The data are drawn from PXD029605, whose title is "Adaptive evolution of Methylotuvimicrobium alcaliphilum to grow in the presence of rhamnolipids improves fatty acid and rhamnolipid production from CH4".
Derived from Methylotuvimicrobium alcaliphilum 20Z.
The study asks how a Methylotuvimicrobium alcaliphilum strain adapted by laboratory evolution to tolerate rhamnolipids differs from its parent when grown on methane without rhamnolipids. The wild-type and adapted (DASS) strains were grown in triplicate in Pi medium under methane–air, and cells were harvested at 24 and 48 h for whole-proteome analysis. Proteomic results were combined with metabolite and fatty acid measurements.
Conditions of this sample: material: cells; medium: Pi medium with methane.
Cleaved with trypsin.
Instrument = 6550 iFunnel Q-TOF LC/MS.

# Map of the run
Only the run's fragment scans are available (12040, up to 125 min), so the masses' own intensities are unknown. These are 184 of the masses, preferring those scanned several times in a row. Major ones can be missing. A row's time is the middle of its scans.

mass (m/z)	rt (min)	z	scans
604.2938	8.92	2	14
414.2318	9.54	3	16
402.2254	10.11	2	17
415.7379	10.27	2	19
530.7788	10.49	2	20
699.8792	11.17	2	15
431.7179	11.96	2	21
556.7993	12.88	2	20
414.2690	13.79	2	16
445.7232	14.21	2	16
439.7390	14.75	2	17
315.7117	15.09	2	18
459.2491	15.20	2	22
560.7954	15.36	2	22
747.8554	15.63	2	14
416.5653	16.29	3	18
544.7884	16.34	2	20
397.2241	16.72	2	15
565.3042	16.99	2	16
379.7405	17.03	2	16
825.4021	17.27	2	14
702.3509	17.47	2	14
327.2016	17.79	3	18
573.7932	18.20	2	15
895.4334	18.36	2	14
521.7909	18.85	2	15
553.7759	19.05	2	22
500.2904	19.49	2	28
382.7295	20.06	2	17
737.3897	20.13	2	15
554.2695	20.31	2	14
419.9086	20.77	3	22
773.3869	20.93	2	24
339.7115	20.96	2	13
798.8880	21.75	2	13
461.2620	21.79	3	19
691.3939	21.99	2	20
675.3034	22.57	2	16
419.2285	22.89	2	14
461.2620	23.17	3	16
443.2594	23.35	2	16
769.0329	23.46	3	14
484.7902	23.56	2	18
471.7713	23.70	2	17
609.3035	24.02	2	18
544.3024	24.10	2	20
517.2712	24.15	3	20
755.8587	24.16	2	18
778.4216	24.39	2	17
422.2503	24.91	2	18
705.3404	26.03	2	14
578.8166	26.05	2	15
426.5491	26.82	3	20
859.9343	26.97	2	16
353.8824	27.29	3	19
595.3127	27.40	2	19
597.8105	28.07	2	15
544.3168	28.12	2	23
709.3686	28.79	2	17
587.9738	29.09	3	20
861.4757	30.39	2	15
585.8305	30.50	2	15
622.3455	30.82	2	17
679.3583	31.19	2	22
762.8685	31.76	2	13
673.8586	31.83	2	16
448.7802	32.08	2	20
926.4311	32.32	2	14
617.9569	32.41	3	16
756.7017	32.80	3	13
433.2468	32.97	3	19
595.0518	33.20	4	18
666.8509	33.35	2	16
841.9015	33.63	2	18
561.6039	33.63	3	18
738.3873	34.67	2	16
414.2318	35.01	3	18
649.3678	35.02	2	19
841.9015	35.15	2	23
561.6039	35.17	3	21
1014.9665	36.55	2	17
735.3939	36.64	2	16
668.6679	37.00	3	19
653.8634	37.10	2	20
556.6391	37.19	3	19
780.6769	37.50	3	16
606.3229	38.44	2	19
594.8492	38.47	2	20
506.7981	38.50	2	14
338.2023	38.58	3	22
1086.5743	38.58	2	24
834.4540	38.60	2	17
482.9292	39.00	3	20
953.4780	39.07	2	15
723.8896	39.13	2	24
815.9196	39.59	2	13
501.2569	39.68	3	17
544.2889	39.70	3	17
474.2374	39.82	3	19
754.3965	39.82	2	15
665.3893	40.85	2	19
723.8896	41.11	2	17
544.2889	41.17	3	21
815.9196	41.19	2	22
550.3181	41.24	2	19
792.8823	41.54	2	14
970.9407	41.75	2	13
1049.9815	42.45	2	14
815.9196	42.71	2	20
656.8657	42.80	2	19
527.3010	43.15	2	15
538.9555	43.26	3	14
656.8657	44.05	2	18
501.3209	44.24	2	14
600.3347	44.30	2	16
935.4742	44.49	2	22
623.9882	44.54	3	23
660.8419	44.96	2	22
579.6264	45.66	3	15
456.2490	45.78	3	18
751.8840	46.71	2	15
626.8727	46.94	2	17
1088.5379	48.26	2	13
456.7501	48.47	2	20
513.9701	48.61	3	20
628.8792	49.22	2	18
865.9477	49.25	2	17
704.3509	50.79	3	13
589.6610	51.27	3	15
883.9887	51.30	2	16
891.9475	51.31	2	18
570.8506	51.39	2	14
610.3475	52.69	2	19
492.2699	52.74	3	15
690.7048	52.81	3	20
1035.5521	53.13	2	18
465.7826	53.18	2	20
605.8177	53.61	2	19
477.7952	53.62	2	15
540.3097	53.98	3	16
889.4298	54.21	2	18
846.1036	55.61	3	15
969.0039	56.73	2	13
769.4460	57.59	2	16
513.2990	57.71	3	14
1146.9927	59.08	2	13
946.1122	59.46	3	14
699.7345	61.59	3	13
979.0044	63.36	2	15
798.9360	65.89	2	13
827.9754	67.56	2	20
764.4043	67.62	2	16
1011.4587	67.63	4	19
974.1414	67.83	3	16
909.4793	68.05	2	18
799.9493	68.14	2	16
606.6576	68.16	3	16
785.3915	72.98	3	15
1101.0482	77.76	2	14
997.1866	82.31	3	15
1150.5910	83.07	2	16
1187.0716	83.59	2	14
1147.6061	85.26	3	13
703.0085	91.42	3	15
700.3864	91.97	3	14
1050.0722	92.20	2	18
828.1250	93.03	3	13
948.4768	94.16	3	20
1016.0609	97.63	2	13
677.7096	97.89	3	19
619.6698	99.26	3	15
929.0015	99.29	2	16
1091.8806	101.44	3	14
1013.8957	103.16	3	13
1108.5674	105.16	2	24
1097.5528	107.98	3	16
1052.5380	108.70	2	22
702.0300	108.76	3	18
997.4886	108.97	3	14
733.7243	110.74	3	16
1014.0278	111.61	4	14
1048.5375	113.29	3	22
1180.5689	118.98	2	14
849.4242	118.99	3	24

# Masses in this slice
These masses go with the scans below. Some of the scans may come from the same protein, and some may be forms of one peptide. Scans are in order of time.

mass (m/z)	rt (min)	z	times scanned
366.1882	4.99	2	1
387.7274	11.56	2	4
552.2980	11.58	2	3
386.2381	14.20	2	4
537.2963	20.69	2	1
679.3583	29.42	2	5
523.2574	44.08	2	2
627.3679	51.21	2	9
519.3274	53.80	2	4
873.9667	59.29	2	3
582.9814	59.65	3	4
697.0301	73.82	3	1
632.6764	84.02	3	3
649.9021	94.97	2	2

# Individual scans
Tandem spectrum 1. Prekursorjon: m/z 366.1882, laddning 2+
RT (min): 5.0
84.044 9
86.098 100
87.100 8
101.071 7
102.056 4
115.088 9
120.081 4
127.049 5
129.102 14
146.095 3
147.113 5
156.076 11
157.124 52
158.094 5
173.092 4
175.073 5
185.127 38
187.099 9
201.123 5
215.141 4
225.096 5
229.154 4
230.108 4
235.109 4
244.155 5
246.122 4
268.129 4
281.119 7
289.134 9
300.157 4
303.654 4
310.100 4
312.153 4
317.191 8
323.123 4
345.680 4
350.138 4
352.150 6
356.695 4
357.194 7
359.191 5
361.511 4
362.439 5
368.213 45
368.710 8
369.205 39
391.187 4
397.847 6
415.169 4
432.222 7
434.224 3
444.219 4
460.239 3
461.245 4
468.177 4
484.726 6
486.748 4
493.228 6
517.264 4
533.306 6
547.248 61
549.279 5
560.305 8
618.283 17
Match: LADDAAR
Estimated confidence: 95%
Source protein: Dihydroxy-acid dehydratase (ilvD, G4T1P9)
Ions assigned:
317.191 → y3 +AAR
432.222 → y4 +D
547.248 → y5 +D
618.283 → y6 +A
185.127 → b2 +LA
300.157 → b3 +D
158.094 → y1-NH3
86.098 → imm. L/I
87.100 → imm. L/I M+1

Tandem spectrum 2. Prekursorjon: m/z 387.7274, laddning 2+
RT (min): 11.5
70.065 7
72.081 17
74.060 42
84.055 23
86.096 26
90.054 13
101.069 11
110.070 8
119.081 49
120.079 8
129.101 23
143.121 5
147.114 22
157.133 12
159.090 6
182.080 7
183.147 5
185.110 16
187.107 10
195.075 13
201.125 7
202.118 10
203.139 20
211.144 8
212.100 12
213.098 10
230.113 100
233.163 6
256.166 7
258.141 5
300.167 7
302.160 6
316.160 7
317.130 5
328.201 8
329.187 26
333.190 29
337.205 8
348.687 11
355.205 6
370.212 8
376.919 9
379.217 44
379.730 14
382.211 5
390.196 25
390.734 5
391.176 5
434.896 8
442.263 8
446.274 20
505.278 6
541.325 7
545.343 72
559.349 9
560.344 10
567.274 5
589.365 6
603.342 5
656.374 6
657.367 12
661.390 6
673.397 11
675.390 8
Match: TK(+42.01)GIGTR
Estimated confidence: 40%
Next best: (+42.01)-TKGIGTR 15%; something unlisted 45%
Source protein: Transcriptional regulator (MEALZ_1156, G4SUL9), if the peptide is right
Ions assigned (top candidate):
333.190 → y3 +GTR
446.274 → y4 +I
673.397 → y6 +K(+42.01)G
337.205 → y6++
329.187 → b3 +TK(+42.01)G
442.263 → b4 +I
316.160 → y3-NH3
656.374 → y6-NH3
328.201 → y6-H2O++
74.060 → a1
379.217 → p-NH3++
86.096 → imm. L/I

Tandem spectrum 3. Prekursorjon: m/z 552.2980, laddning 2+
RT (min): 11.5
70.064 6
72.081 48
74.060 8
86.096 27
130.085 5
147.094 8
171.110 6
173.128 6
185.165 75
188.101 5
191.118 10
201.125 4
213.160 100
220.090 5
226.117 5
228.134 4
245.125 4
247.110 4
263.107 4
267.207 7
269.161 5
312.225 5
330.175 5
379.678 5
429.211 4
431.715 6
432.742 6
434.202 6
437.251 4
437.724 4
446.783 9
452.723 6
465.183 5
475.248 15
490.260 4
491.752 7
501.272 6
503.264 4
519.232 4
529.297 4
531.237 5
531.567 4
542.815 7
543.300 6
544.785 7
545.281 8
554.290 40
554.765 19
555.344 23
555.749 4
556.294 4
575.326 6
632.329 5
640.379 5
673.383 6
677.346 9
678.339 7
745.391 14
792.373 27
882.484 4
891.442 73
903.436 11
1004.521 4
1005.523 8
Match: VLVDSTNLDK
Estimated confidence: 90%
Source protein: Lon protease (lon, G4T2I4)
Ions assigned:
677.346 → y6
792.373 → y7 +D
891.442 → y8 +V
1004.521 → y9 +L
213.160 → b2 +VL
312.225 → b3 +V
130.085 → y1-NH3
330.175 → y6-H2O++
185.165 → a2
543.300 → p-H2O++
228.134 → internal NL
72.081 → imm. V
74.060 → imm. T
86.096 → imm. L/I

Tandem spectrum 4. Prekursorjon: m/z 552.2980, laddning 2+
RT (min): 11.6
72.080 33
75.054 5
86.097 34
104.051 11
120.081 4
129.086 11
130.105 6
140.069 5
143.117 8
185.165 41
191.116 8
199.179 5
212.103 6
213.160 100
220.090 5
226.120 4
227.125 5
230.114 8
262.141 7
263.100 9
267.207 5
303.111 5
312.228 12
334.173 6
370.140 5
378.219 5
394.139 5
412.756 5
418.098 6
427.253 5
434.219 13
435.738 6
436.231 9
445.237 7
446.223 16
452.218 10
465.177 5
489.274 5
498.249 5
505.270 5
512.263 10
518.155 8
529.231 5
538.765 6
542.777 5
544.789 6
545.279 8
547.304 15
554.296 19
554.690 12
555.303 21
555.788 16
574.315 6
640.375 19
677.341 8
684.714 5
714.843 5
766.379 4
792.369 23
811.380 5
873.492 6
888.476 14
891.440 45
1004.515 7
The same precursor as scan 3 and at about the same time. Recurring here: scan 3's b2, b3, y6, y7, y8 and y9.
Match: VLVDSTNLDK
Estimated confidence: 99%
Source protein: Lon protease (lon, G4T2I4)
Ions assigned:
262.141 → y2 +DK
489.274 → y4 +NL
677.341 → y6 +ST
792.369 → y7 +D
891.440 → y8 +V
446.223 → y8++
1004.515 → y9 +L
213.160 → b2 +VL
312.228 → b3 +V
427.253 → b4 +D
185.165 → a2
72.080 → imm. V
86.097 → imm. L/I

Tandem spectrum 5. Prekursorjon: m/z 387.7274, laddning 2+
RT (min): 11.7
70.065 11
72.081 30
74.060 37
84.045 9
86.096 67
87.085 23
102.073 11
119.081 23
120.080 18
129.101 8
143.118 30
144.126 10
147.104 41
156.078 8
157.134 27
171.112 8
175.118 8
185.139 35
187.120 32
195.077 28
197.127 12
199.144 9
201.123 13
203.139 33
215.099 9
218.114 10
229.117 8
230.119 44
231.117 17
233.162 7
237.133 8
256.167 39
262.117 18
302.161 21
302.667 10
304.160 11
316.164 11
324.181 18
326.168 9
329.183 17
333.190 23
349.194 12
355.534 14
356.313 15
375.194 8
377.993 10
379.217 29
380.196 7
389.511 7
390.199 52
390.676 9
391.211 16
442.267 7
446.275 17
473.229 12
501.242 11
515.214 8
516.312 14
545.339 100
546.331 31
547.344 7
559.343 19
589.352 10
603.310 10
Match: (+42.01)-TKGIGTR
Estimated confidence: 75%
Next best: TK(+42.01)GIGTR 10%; something unlisted 15%
Source protein: Transcriptional regulator (MEALZ_1156, G4SUL9)
Ions assigned (top candidate):
175.118 → y1 +R
333.190 → y3 +GT
446.275 → y4 +I
329.183 → b3 +(+42.01)-TKG
442.267 → b4 +I
316.164 → y3-NH3
379.217 → p-NH3++
74.060 → imm. T
86.096 → imm. L/I

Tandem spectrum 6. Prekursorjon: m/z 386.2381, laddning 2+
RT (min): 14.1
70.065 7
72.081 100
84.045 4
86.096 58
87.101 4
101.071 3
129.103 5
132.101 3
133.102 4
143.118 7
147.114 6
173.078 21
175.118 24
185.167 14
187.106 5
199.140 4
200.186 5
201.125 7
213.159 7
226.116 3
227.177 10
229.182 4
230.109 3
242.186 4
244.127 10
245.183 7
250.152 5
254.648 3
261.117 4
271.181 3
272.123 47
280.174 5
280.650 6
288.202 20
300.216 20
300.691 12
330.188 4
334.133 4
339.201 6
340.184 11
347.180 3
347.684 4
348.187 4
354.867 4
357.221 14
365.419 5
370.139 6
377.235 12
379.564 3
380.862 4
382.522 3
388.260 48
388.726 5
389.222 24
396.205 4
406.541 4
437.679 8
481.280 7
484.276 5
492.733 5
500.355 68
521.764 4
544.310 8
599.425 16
Match: GDVIVIR
Estimated confidence: 75%
Next best: something unlisted 25%
Source protein: Dihydroxy-acid dehydratase (ilvD, G4T1P9), if the peptide is right
Ions assigned:
175.118 → y1 +R
288.202 → y2 +I
500.355 → y4 +IV
599.425 → y5 +V
300.216 → y5++
272.123 → b3 +GDV
484.276 → b5 +IV
271.181 → y2-NH3
244.127 → a3
377.235 → p-H2O++
213.159 → internal VI
72.081 → imm. V
86.096 → imm. L/I
87.101 → imm. L/I M+1

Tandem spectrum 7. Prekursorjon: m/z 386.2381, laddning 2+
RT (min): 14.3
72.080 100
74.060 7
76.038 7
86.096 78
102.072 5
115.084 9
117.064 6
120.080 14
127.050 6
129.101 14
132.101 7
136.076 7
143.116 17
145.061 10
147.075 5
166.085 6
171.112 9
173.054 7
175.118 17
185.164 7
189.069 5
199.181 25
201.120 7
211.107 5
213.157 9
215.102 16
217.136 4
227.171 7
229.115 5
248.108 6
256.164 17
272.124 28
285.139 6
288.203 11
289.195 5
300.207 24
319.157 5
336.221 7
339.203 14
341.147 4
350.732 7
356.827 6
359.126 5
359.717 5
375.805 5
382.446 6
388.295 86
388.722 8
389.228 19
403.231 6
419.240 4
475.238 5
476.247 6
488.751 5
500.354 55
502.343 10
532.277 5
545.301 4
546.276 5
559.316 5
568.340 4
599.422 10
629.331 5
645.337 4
Match: GDVIVIR
Estimated confidence: 85%
Next best: something unlisted 15%
Source protein: Dihydroxy-acid dehydratase (ilvD, G4T1P9)
Ions assigned:
175.118 → y1 +R
288.203 → y2 +I
500.354 → y4 +IV
599.422 → y5 +V
173.054 → b2 +GD
272.124 → b3 +V
145.061 → a2
72.080 → imm. V
86.096 → imm. L/I

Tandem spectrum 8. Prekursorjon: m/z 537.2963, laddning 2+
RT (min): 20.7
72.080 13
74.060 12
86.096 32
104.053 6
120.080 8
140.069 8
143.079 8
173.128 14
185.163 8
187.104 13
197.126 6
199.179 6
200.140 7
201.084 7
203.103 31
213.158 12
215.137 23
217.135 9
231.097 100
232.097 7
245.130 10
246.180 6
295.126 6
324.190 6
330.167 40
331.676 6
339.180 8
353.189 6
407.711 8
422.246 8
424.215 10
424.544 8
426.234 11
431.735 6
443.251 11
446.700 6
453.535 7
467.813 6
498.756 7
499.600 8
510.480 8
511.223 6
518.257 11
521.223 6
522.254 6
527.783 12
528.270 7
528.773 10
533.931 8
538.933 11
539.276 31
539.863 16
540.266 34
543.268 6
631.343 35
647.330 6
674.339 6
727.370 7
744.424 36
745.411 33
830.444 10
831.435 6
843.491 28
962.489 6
Match: TEVILDEVR
Estimated confidence: 95%
Source protein: Aconitate hydratase B (acnB, G4T2G2)
Ions assigned:
518.257 → y4
631.343 → y5 +L
744.424 → y6 +I
843.491 → y7 +V
422.246 → y7++
231.097 → b2 +TE
330.167 → b3 +V
443.251 → b4 +I
74.060 → a1
203.103 → a2
528.773 → p-NH3++
185.163 → internal VI-CO
213.158 → internal VI
72.080 → imm. V
86.096 → imm. L/I

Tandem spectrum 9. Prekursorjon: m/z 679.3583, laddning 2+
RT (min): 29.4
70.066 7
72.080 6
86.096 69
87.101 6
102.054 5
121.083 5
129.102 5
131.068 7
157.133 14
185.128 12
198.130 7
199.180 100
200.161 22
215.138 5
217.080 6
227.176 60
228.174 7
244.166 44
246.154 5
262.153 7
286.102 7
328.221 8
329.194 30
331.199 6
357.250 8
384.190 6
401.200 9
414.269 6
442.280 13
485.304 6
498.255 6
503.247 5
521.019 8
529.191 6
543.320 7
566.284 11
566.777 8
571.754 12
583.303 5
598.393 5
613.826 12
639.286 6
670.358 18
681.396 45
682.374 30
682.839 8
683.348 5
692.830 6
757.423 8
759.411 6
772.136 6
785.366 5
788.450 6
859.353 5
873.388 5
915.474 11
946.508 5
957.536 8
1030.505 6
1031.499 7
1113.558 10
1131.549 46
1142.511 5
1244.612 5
Match: LITDSDDLAGLPK
Estimated confidence: 99%
Source protein: oligopeptidase A (prlC, G4T3M0)
Ions assigned:
244.166 → y2 +PK
357.250 → y3 +L
414.269 → y4 +G
485.304 → y5 +A
598.393 → y6 +L
915.474 → y9 +SDD
1030.505 → y10 +D
1131.549 → y11 +T
566.284 → y11++
227.176 → b2 +LI
328.221 → b3 +T
129.102 → y1-H2O
1113.558 → y11-H2O
613.826 → y12-H2O++
199.180 → a2
670.358 → p-H2O++
157.133 → internal LA-CO
185.128 → internal LA
215.138 → internal IT
217.080 → internal TD
70.066 → imm. P
86.096 → imm. L/I
87.101 → imm. L/I M+1

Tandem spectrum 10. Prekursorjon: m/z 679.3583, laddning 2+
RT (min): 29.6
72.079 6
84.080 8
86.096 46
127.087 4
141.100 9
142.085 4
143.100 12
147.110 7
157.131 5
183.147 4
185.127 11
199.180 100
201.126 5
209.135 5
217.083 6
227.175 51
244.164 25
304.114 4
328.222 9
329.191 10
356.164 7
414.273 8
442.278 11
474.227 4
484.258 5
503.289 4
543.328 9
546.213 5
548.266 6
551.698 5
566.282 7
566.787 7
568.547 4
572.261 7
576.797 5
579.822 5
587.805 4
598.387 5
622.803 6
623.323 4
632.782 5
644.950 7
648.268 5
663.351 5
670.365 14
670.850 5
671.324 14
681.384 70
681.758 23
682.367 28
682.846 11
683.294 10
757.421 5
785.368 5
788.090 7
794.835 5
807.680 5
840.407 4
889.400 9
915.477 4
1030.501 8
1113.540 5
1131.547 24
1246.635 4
Same precursor as scan 9 and at about the same time. The peaks in common include that scan's b3, y2, y4, y6, y9, y10, y11 and y11++.
Match: LITDSDDLAGLPK
Estimated confidence: 99%
Source protein: oligopeptidase A (prlC, G4T3M0)
Ions assigned:
244.164 → y2 +PK
414.273 → y4 +GL
598.387 → y6 +LA
915.477 → y9 +SDD
1030.501 → y10 +D
1131.547 → y11 +T
566.282 → y11++
227.175 → b2 +LI
328.222 → b3 +T
1113.540 → y11-H2O
199.180 → a2
670.365 → p-H2O++
670.850 → p-NH3++
157.131 → internal LA-CO
185.127 → internal LA
217.083 → internal TD
304.114 → internal TDS
84.080 → imm. K-NH3
86.096 → imm. L/I
566.787 → y11++ M+1

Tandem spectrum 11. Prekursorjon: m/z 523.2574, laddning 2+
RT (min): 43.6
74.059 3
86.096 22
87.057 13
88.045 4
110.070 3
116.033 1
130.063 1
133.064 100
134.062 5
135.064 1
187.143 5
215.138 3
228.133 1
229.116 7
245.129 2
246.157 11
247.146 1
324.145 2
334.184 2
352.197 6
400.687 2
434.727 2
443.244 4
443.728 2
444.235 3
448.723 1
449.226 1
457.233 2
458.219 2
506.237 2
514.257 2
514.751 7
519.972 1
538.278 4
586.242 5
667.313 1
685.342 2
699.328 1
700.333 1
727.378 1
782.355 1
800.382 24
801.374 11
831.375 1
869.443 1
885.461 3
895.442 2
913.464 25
Match: no confident match

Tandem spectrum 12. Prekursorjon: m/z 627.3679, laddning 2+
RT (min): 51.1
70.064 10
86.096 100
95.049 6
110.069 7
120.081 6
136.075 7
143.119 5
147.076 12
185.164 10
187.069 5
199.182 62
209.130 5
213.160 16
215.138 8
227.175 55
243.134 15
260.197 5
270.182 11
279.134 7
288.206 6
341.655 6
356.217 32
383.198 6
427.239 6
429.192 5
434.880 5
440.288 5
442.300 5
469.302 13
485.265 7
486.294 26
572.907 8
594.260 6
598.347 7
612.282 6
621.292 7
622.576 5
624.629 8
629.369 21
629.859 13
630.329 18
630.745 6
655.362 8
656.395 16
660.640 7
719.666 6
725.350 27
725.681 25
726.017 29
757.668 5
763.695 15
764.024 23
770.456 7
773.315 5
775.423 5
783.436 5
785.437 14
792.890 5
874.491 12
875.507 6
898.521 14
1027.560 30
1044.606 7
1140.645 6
Match: ILEIEGLPELK
Estimated confidence: 99%
Source protein: Aconitate hydratase B (acnB, G4T2G2)
Ions assigned:
260.197 → y2 +LK
486.294 → y4 +PE
656.395 → y6 +GL
785.437 → y7 +E
898.521 → y8 +I
1027.560 → y9 +E
1140.645 → y10 +L
227.175 → b2 +IL
356.217 → b3 +E
469.302 → b4 +I
598.347 → b5 +E
655.362 → b6 +G
199.182 → a2
187.069 → internal EG
215.138 → internal LE-CO
243.134 → internal LE
70.064 → imm. P
86.096 → imm. L/I

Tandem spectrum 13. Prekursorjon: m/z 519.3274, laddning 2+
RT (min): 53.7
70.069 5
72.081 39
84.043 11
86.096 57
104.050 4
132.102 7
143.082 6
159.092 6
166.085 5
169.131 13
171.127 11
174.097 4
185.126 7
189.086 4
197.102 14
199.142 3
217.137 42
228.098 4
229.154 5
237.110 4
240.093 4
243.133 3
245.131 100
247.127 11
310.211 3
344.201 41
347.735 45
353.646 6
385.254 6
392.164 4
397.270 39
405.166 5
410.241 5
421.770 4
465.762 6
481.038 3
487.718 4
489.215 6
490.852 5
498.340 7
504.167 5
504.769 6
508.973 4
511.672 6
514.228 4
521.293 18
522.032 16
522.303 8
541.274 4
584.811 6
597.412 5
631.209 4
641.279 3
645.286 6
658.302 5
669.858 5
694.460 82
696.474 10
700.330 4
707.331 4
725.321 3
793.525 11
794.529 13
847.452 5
Match: MIVPVLPLR
Estimated confidence: 99%
Source protein: Lon protease (lon, G4T2I4)
Ions assigned:
385.254 → y3 +PLR
498.340 → y4 +L
597.412 → y5 +V
694.460 → y6 +P
347.735 → y6++
793.525 → y7 +V
397.270 → y7++
245.131 → b2 +MI
344.201 → b3 +V
522.303 → b5-H2O
217.137 → a2
310.211 → internal IVP
72.081 → imm. V
86.096 → imm. L/I
104.050 → imm. M

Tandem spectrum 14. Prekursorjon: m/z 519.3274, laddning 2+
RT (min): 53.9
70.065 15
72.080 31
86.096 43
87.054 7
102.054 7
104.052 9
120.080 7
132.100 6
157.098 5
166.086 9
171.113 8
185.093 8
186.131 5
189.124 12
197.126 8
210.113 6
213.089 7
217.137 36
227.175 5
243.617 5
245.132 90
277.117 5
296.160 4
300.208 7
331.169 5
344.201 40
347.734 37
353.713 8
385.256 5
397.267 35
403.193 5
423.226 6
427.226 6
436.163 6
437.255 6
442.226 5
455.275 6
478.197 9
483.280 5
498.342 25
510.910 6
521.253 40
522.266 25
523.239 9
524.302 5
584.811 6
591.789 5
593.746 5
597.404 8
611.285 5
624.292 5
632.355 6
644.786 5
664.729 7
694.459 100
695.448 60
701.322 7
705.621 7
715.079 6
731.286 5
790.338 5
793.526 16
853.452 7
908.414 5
The same precursor as scan 13 and at about the same time. The peaks in common include scan 13's b3, y3, y4, y5, y6, y6++, y7 and y7++.
Match: MIVPVLPLR
Estimated confidence: 99%
Source protein: Lon protease (lon, G4T2I4)
Ions assigned:
385.256 → y3 +PLR
498.342 → y4 +L
597.404 → y5 +V
694.459 → y6 +P
347.734 → y6++
793.526 → y7 +V
397.267 → y7++
245.132 → b2 +MI
344.201 → b3 +V
217.137 → a2
70.065 → imm. P
72.080 → imm. V
86.096 → imm. L/I
104.052 → imm. M

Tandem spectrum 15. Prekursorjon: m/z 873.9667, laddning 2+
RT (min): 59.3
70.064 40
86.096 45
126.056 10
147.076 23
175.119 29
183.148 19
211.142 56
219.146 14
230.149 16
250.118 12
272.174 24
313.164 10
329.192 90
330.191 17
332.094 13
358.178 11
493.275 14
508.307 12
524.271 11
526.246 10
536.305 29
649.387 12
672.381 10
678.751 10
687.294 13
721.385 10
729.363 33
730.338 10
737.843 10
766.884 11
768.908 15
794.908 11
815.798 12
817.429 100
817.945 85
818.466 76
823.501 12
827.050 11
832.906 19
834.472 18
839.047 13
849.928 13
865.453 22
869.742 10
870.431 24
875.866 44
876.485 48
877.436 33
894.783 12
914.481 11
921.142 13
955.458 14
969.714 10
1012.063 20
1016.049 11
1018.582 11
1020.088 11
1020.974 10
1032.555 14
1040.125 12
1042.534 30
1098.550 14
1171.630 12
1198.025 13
Match: IPPEVLNALAGIDDPGR
Estimated confidence: 99%
Source protein: Lon protease (lon, G4T2I4)
Ions assigned:
175.119 → y1 +R
329.192 → y3 +PG
729.363 → y7
1098.550 → y11
768.908 → y15++
817.429 → y16++ +P
211.142 → b2 +IP
536.305 → b5 +PEV
649.387 → b6 +L
834.472 → b8 +NA
1018.582 → b10 +LA
183.148 → a2
508.307 → a5
865.453 → p-NH3++
70.064 → imm. P
86.096 → imm. L/I

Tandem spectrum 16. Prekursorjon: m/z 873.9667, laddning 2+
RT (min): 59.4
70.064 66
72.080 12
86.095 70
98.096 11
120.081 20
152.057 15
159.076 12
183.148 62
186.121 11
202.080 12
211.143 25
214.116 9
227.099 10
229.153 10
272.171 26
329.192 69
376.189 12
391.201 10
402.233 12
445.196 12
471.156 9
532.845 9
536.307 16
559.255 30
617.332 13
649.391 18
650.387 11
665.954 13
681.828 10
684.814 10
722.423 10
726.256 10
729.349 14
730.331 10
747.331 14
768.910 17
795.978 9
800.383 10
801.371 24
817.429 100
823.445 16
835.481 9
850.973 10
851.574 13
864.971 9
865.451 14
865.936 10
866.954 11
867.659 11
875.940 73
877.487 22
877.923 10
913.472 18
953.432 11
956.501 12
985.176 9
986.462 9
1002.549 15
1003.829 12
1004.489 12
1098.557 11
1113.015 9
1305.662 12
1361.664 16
The same precursor as scan 15 and at about the same time. The peaks in common include that scan's b2, b5, b6, y3, y7, y11, y15++ and y16++.
Match: IPPEVLNALAGIDDPGR
Estimated confidence: 99%
Source protein: Lon protease (lon, G4T2I4)
Ions assigned:
329.192 → y3 +PGR
729.349 → y7
800.383 → y8 +A
913.472 → y9 +L
1098.557 → y11 +NA
768.910 → y15++
817.429 → y16++ +P
211.143 → b2 +IP
536.307 → b5 +PEV
649.391 → b6 +L
183.148 → a2
864.971 → p-H2O++
865.451 → p-NH3++
70.064 → imm. P
72.080 → imm. V
86.095 → imm. L/I

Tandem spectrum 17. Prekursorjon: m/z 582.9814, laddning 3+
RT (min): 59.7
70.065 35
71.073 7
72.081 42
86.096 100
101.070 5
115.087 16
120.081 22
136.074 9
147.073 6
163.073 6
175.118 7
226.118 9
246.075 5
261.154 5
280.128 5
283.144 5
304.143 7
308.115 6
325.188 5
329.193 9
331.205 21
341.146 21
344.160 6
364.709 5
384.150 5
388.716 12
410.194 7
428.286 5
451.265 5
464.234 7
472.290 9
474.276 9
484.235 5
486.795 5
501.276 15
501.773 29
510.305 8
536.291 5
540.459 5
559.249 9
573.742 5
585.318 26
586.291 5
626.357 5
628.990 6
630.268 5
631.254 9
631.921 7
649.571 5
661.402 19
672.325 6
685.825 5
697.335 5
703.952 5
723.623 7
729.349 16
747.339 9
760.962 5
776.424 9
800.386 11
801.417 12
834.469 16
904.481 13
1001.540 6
Same neutral mass as scan 15, in a different charge state and at about the same time. The peaks in common include scan 15's b8, y1, y3 and y7.
Match: IPPEVLNALAGIDDPGR
Estimated confidence: 90%
Source protein: Lon protease (lon, G4T2I4)
Ions assigned:
175.118 → y1 +R
329.193 → y3 +PG
559.249 → y5 +DD
280.128 → y5++
672.325 → y6 +I
729.349 → y7 +G
800.386 → y8 +A
834.469 → b8
70.065 → imm. P
72.081 → imm. V
86.096 → imm. L/I

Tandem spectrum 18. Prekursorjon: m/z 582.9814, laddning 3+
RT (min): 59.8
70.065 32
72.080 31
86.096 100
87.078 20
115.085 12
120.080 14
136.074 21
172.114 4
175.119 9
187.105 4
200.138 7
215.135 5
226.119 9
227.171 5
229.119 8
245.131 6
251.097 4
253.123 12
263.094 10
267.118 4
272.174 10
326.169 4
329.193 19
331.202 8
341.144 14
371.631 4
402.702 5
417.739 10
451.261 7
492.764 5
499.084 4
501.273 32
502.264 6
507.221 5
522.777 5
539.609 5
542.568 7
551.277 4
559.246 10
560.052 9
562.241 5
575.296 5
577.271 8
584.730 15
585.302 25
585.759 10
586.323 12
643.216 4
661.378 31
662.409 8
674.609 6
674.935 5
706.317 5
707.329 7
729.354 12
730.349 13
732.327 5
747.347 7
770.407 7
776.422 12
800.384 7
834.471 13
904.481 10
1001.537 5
Same precursor as scan 17 and at about the same time. Recurring here: that scan's b8, y1, y3, y5, y7 and y8.
Match: IPPEVLNALAGIDDPGR
Estimated confidence: 90%
Source protein: Lon protease (lon, G4T2I4)
Ions assigned:
175.119 → y1 +R
329.193 → y3 +PG
559.246 → y5 +DD
729.354 → y7 +GI
800.384 → y8 +A
492.764 → y10++ +AL
834.471 → b8
326.169 → internal PEV
70.065 → imm. P
72.080 → imm. V
86.096 → imm. L/I

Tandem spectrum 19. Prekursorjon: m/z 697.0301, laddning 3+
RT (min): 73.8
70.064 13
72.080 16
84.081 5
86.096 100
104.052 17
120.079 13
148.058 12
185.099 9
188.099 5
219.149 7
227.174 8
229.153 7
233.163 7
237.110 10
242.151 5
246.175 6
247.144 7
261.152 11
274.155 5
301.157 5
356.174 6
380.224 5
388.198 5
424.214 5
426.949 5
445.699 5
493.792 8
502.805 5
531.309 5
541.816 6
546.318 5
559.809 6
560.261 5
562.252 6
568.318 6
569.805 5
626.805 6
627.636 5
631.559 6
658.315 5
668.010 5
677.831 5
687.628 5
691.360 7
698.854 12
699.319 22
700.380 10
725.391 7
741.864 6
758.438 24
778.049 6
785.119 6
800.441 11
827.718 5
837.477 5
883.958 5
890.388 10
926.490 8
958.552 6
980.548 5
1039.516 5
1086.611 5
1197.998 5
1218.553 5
Match: VFDAEEQALQSILNGDIVK
Estimated confidence: 90%
Source protein: Dihydroxy-acid dehydratase (ilvD, G4T1P9)
Ions assigned:
531.309 → y5
758.438 → y7 +LN
958.552 → y9 +SI
1086.611 → y10 +Q
247.144 → b2 +VF
562.252 → b5 +DAE
890.388 → b8 +EQA
1218.553 → b11 +LQS
229.153 → y2-NH3
219.149 → a2
691.360 → p-NH3+++
72.080 → imm. V
84.081 → imm. K-NH3
86.096 → imm. L/I
120.079 → imm. F

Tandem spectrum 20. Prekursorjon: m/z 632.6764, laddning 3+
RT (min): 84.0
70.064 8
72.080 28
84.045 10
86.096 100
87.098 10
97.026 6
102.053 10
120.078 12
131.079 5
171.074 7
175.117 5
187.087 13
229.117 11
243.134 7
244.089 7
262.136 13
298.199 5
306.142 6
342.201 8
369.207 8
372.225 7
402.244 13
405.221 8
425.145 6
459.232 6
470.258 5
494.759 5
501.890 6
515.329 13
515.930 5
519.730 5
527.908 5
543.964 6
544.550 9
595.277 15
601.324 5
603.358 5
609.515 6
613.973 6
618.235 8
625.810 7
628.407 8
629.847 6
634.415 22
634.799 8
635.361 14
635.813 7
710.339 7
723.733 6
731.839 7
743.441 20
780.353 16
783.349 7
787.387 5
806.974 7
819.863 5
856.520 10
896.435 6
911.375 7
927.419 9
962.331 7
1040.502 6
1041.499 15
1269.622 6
Match: NPPVGEEGFLLDLLINR
Estimated confidence: 99%
Source protein: Aconitate hydratase B (acnB, G4T2G2)
Ions assigned:
175.117 → y1 +R
402.244 → y3 +IN
515.329 → y4 +L
628.407 → y5 +L
743.441 → y6 +D
372.225 → y6++
856.520 → y7 +L
780.353 → b8
927.419 → b9 +F
1040.502 → b10 +L
342.201 → internal LLD
70.064 → imm. P
72.080 → imm. V
84.045 → imm. E-H2O
86.096 → imm. L/I
102.053 → imm. E
120.078 → imm. F
87.098 → imm. L/I M+1

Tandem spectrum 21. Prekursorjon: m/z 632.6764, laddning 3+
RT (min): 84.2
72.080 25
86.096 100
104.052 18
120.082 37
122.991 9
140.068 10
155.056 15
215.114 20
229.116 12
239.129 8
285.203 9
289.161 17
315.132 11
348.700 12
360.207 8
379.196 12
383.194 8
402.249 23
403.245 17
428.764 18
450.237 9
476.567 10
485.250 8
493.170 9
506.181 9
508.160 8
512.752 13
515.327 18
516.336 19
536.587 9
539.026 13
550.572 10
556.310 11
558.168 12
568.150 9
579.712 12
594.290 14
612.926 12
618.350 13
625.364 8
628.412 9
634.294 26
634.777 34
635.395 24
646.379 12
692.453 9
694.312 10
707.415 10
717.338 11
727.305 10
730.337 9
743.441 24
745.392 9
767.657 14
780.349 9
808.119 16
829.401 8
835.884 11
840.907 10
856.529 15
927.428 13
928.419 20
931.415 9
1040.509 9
The same precursor as scan 20 and at about the same time. The peaks in common include that scan's b8, b9, b10, y3, y4, y5, y6 and y7.
Match: NPPVGEEGFLLDLLINR
Estimated confidence: 99%
Source protein: Aconitate hydratase B (acnB, G4T2G2)
Ions assigned:
289.161 → y2 +NR
402.249 → y3 +I
515.327 → y4 +L
628.412 → y5 +L
743.441 → y6 +D
856.529 → y7 +L
428.764 → y7++
594.290 → b6
780.349 → b8 +EG
927.428 → b9 +F
1040.509 → b10 +L
383.194 → internal PVGE
72.080 → imm. V
86.096 → imm. L/I
120.082 → imm. F

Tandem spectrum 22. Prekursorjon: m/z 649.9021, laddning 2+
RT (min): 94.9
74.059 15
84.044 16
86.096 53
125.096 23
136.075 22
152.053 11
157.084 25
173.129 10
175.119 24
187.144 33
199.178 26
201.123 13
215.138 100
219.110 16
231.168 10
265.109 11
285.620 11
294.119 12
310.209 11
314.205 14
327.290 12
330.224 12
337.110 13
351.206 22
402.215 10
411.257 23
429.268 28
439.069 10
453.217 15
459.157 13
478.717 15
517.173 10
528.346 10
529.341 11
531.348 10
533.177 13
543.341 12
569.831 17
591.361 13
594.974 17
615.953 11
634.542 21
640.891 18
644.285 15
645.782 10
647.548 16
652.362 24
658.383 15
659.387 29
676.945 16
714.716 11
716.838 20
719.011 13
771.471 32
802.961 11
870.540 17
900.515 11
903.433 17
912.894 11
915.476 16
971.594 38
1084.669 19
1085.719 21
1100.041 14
Match: TLLTVLEQILR
Estimated confidence: 99%
Source protein: Valine--tRNA ligase (valS, G4T0U2)
Ions assigned:
175.119 → y1 +R
529.341 → y4 +QIL
658.383 → y5 +E
771.471 → y6 +L
870.540 → y7 +V
971.594 → y8 +T
1084.669 → y9 +L
215.138 → b2 +TL
429.268 → b4 +LT
528.346 → b5 +V
310.209 → b3-H2O
411.257 → b4-H2O
74.059 → a1
187.144 → a2
640.891 → p-H2O++
314.205 → internal LTV
84.044 → imm. E-H2O
86.096 → imm. L/I

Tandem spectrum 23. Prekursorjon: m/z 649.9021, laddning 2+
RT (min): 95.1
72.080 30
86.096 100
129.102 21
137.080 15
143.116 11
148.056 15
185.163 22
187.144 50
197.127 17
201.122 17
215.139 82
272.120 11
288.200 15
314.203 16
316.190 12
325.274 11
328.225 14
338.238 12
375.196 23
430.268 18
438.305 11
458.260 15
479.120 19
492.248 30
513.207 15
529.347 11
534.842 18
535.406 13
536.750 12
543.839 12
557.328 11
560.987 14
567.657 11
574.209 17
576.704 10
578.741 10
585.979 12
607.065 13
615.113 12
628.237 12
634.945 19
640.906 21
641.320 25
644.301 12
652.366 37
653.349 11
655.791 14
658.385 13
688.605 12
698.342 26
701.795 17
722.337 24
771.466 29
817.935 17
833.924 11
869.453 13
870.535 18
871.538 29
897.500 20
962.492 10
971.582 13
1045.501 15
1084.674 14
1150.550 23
Same precursor as scan 22 and at about the same time. Shared peaks include scan 22's b2, y4, y5, y6, y7, y8 and y9.
Match: TLLTVLEQILR
Estimated confidence: 99%
Source protein: Valine--tRNA ligase (valS, G4T0U2)
Ions assigned:
288.200 → y2 +LR
529.347 → y4 +QI
658.385 → y5 +E
771.466 → y6 +L
870.535 → y7 +V
971.582 → y8 +T
1084.674 → y9 +L
215.139 → b2 +TL
328.225 → b3 +L
197.127 → b2-H2O
187.144 → a2
640.906 → p-H2O++
72.080 → imm. V
86.096 → imm. L/I

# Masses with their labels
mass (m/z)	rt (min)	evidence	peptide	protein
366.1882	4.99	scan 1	LADDAAR	ilvD
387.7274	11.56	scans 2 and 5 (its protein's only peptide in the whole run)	(+42.01)-TKGIGTR (site uncertain)	Transcriptional regulator (G4SUL9) (rests on one peptide)
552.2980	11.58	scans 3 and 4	VLVDSTNLDK	lon
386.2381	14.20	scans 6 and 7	GDVIVIR	ilvD
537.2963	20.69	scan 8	TEVILDEVR	acnB
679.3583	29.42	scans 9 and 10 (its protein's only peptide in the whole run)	LITDSDDLAGLPK	prlC (rests on one peptide)
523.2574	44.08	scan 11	not assigned	-
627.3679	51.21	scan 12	ILEIEGLPELK	acnB
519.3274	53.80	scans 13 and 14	MIVPVLPLR	lon
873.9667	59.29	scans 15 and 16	IPPEVLNALAGIDDPGR	lon
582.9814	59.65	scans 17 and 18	IPPEVLNALAGIDDPGR	lon
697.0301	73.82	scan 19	VFDAEEQALQSILNGDIVK	ilvD
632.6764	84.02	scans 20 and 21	NPPVGEEGFLLDLLINR	acnB
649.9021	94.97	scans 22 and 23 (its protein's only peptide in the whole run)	TLLTVLEQILR	valS (rests on one peptide)

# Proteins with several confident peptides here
- Scans 1, 7 and 19: 3 peptides of Dihydroxy-acid dehydratase (ilvD, G4T1P9). These scans cover residues 63-69 and 415-440 of its 565 residues. Scan 6 may belong here too.
- Scans 3, 4, 13, 14, 15, 16, 17 and 18: 3 peptides of Lon protease (lon, G4T2I4). These scans cover residues 9-17, 149-165 and 569-578 of its 805 residues.
- Scans 8, 12, 20 and 21: 3 peptides of Aconitate hydratase B (acnB, G4T2G2). These scans cover residues 36-52, 325-333 and 571-581 of its 856 residues.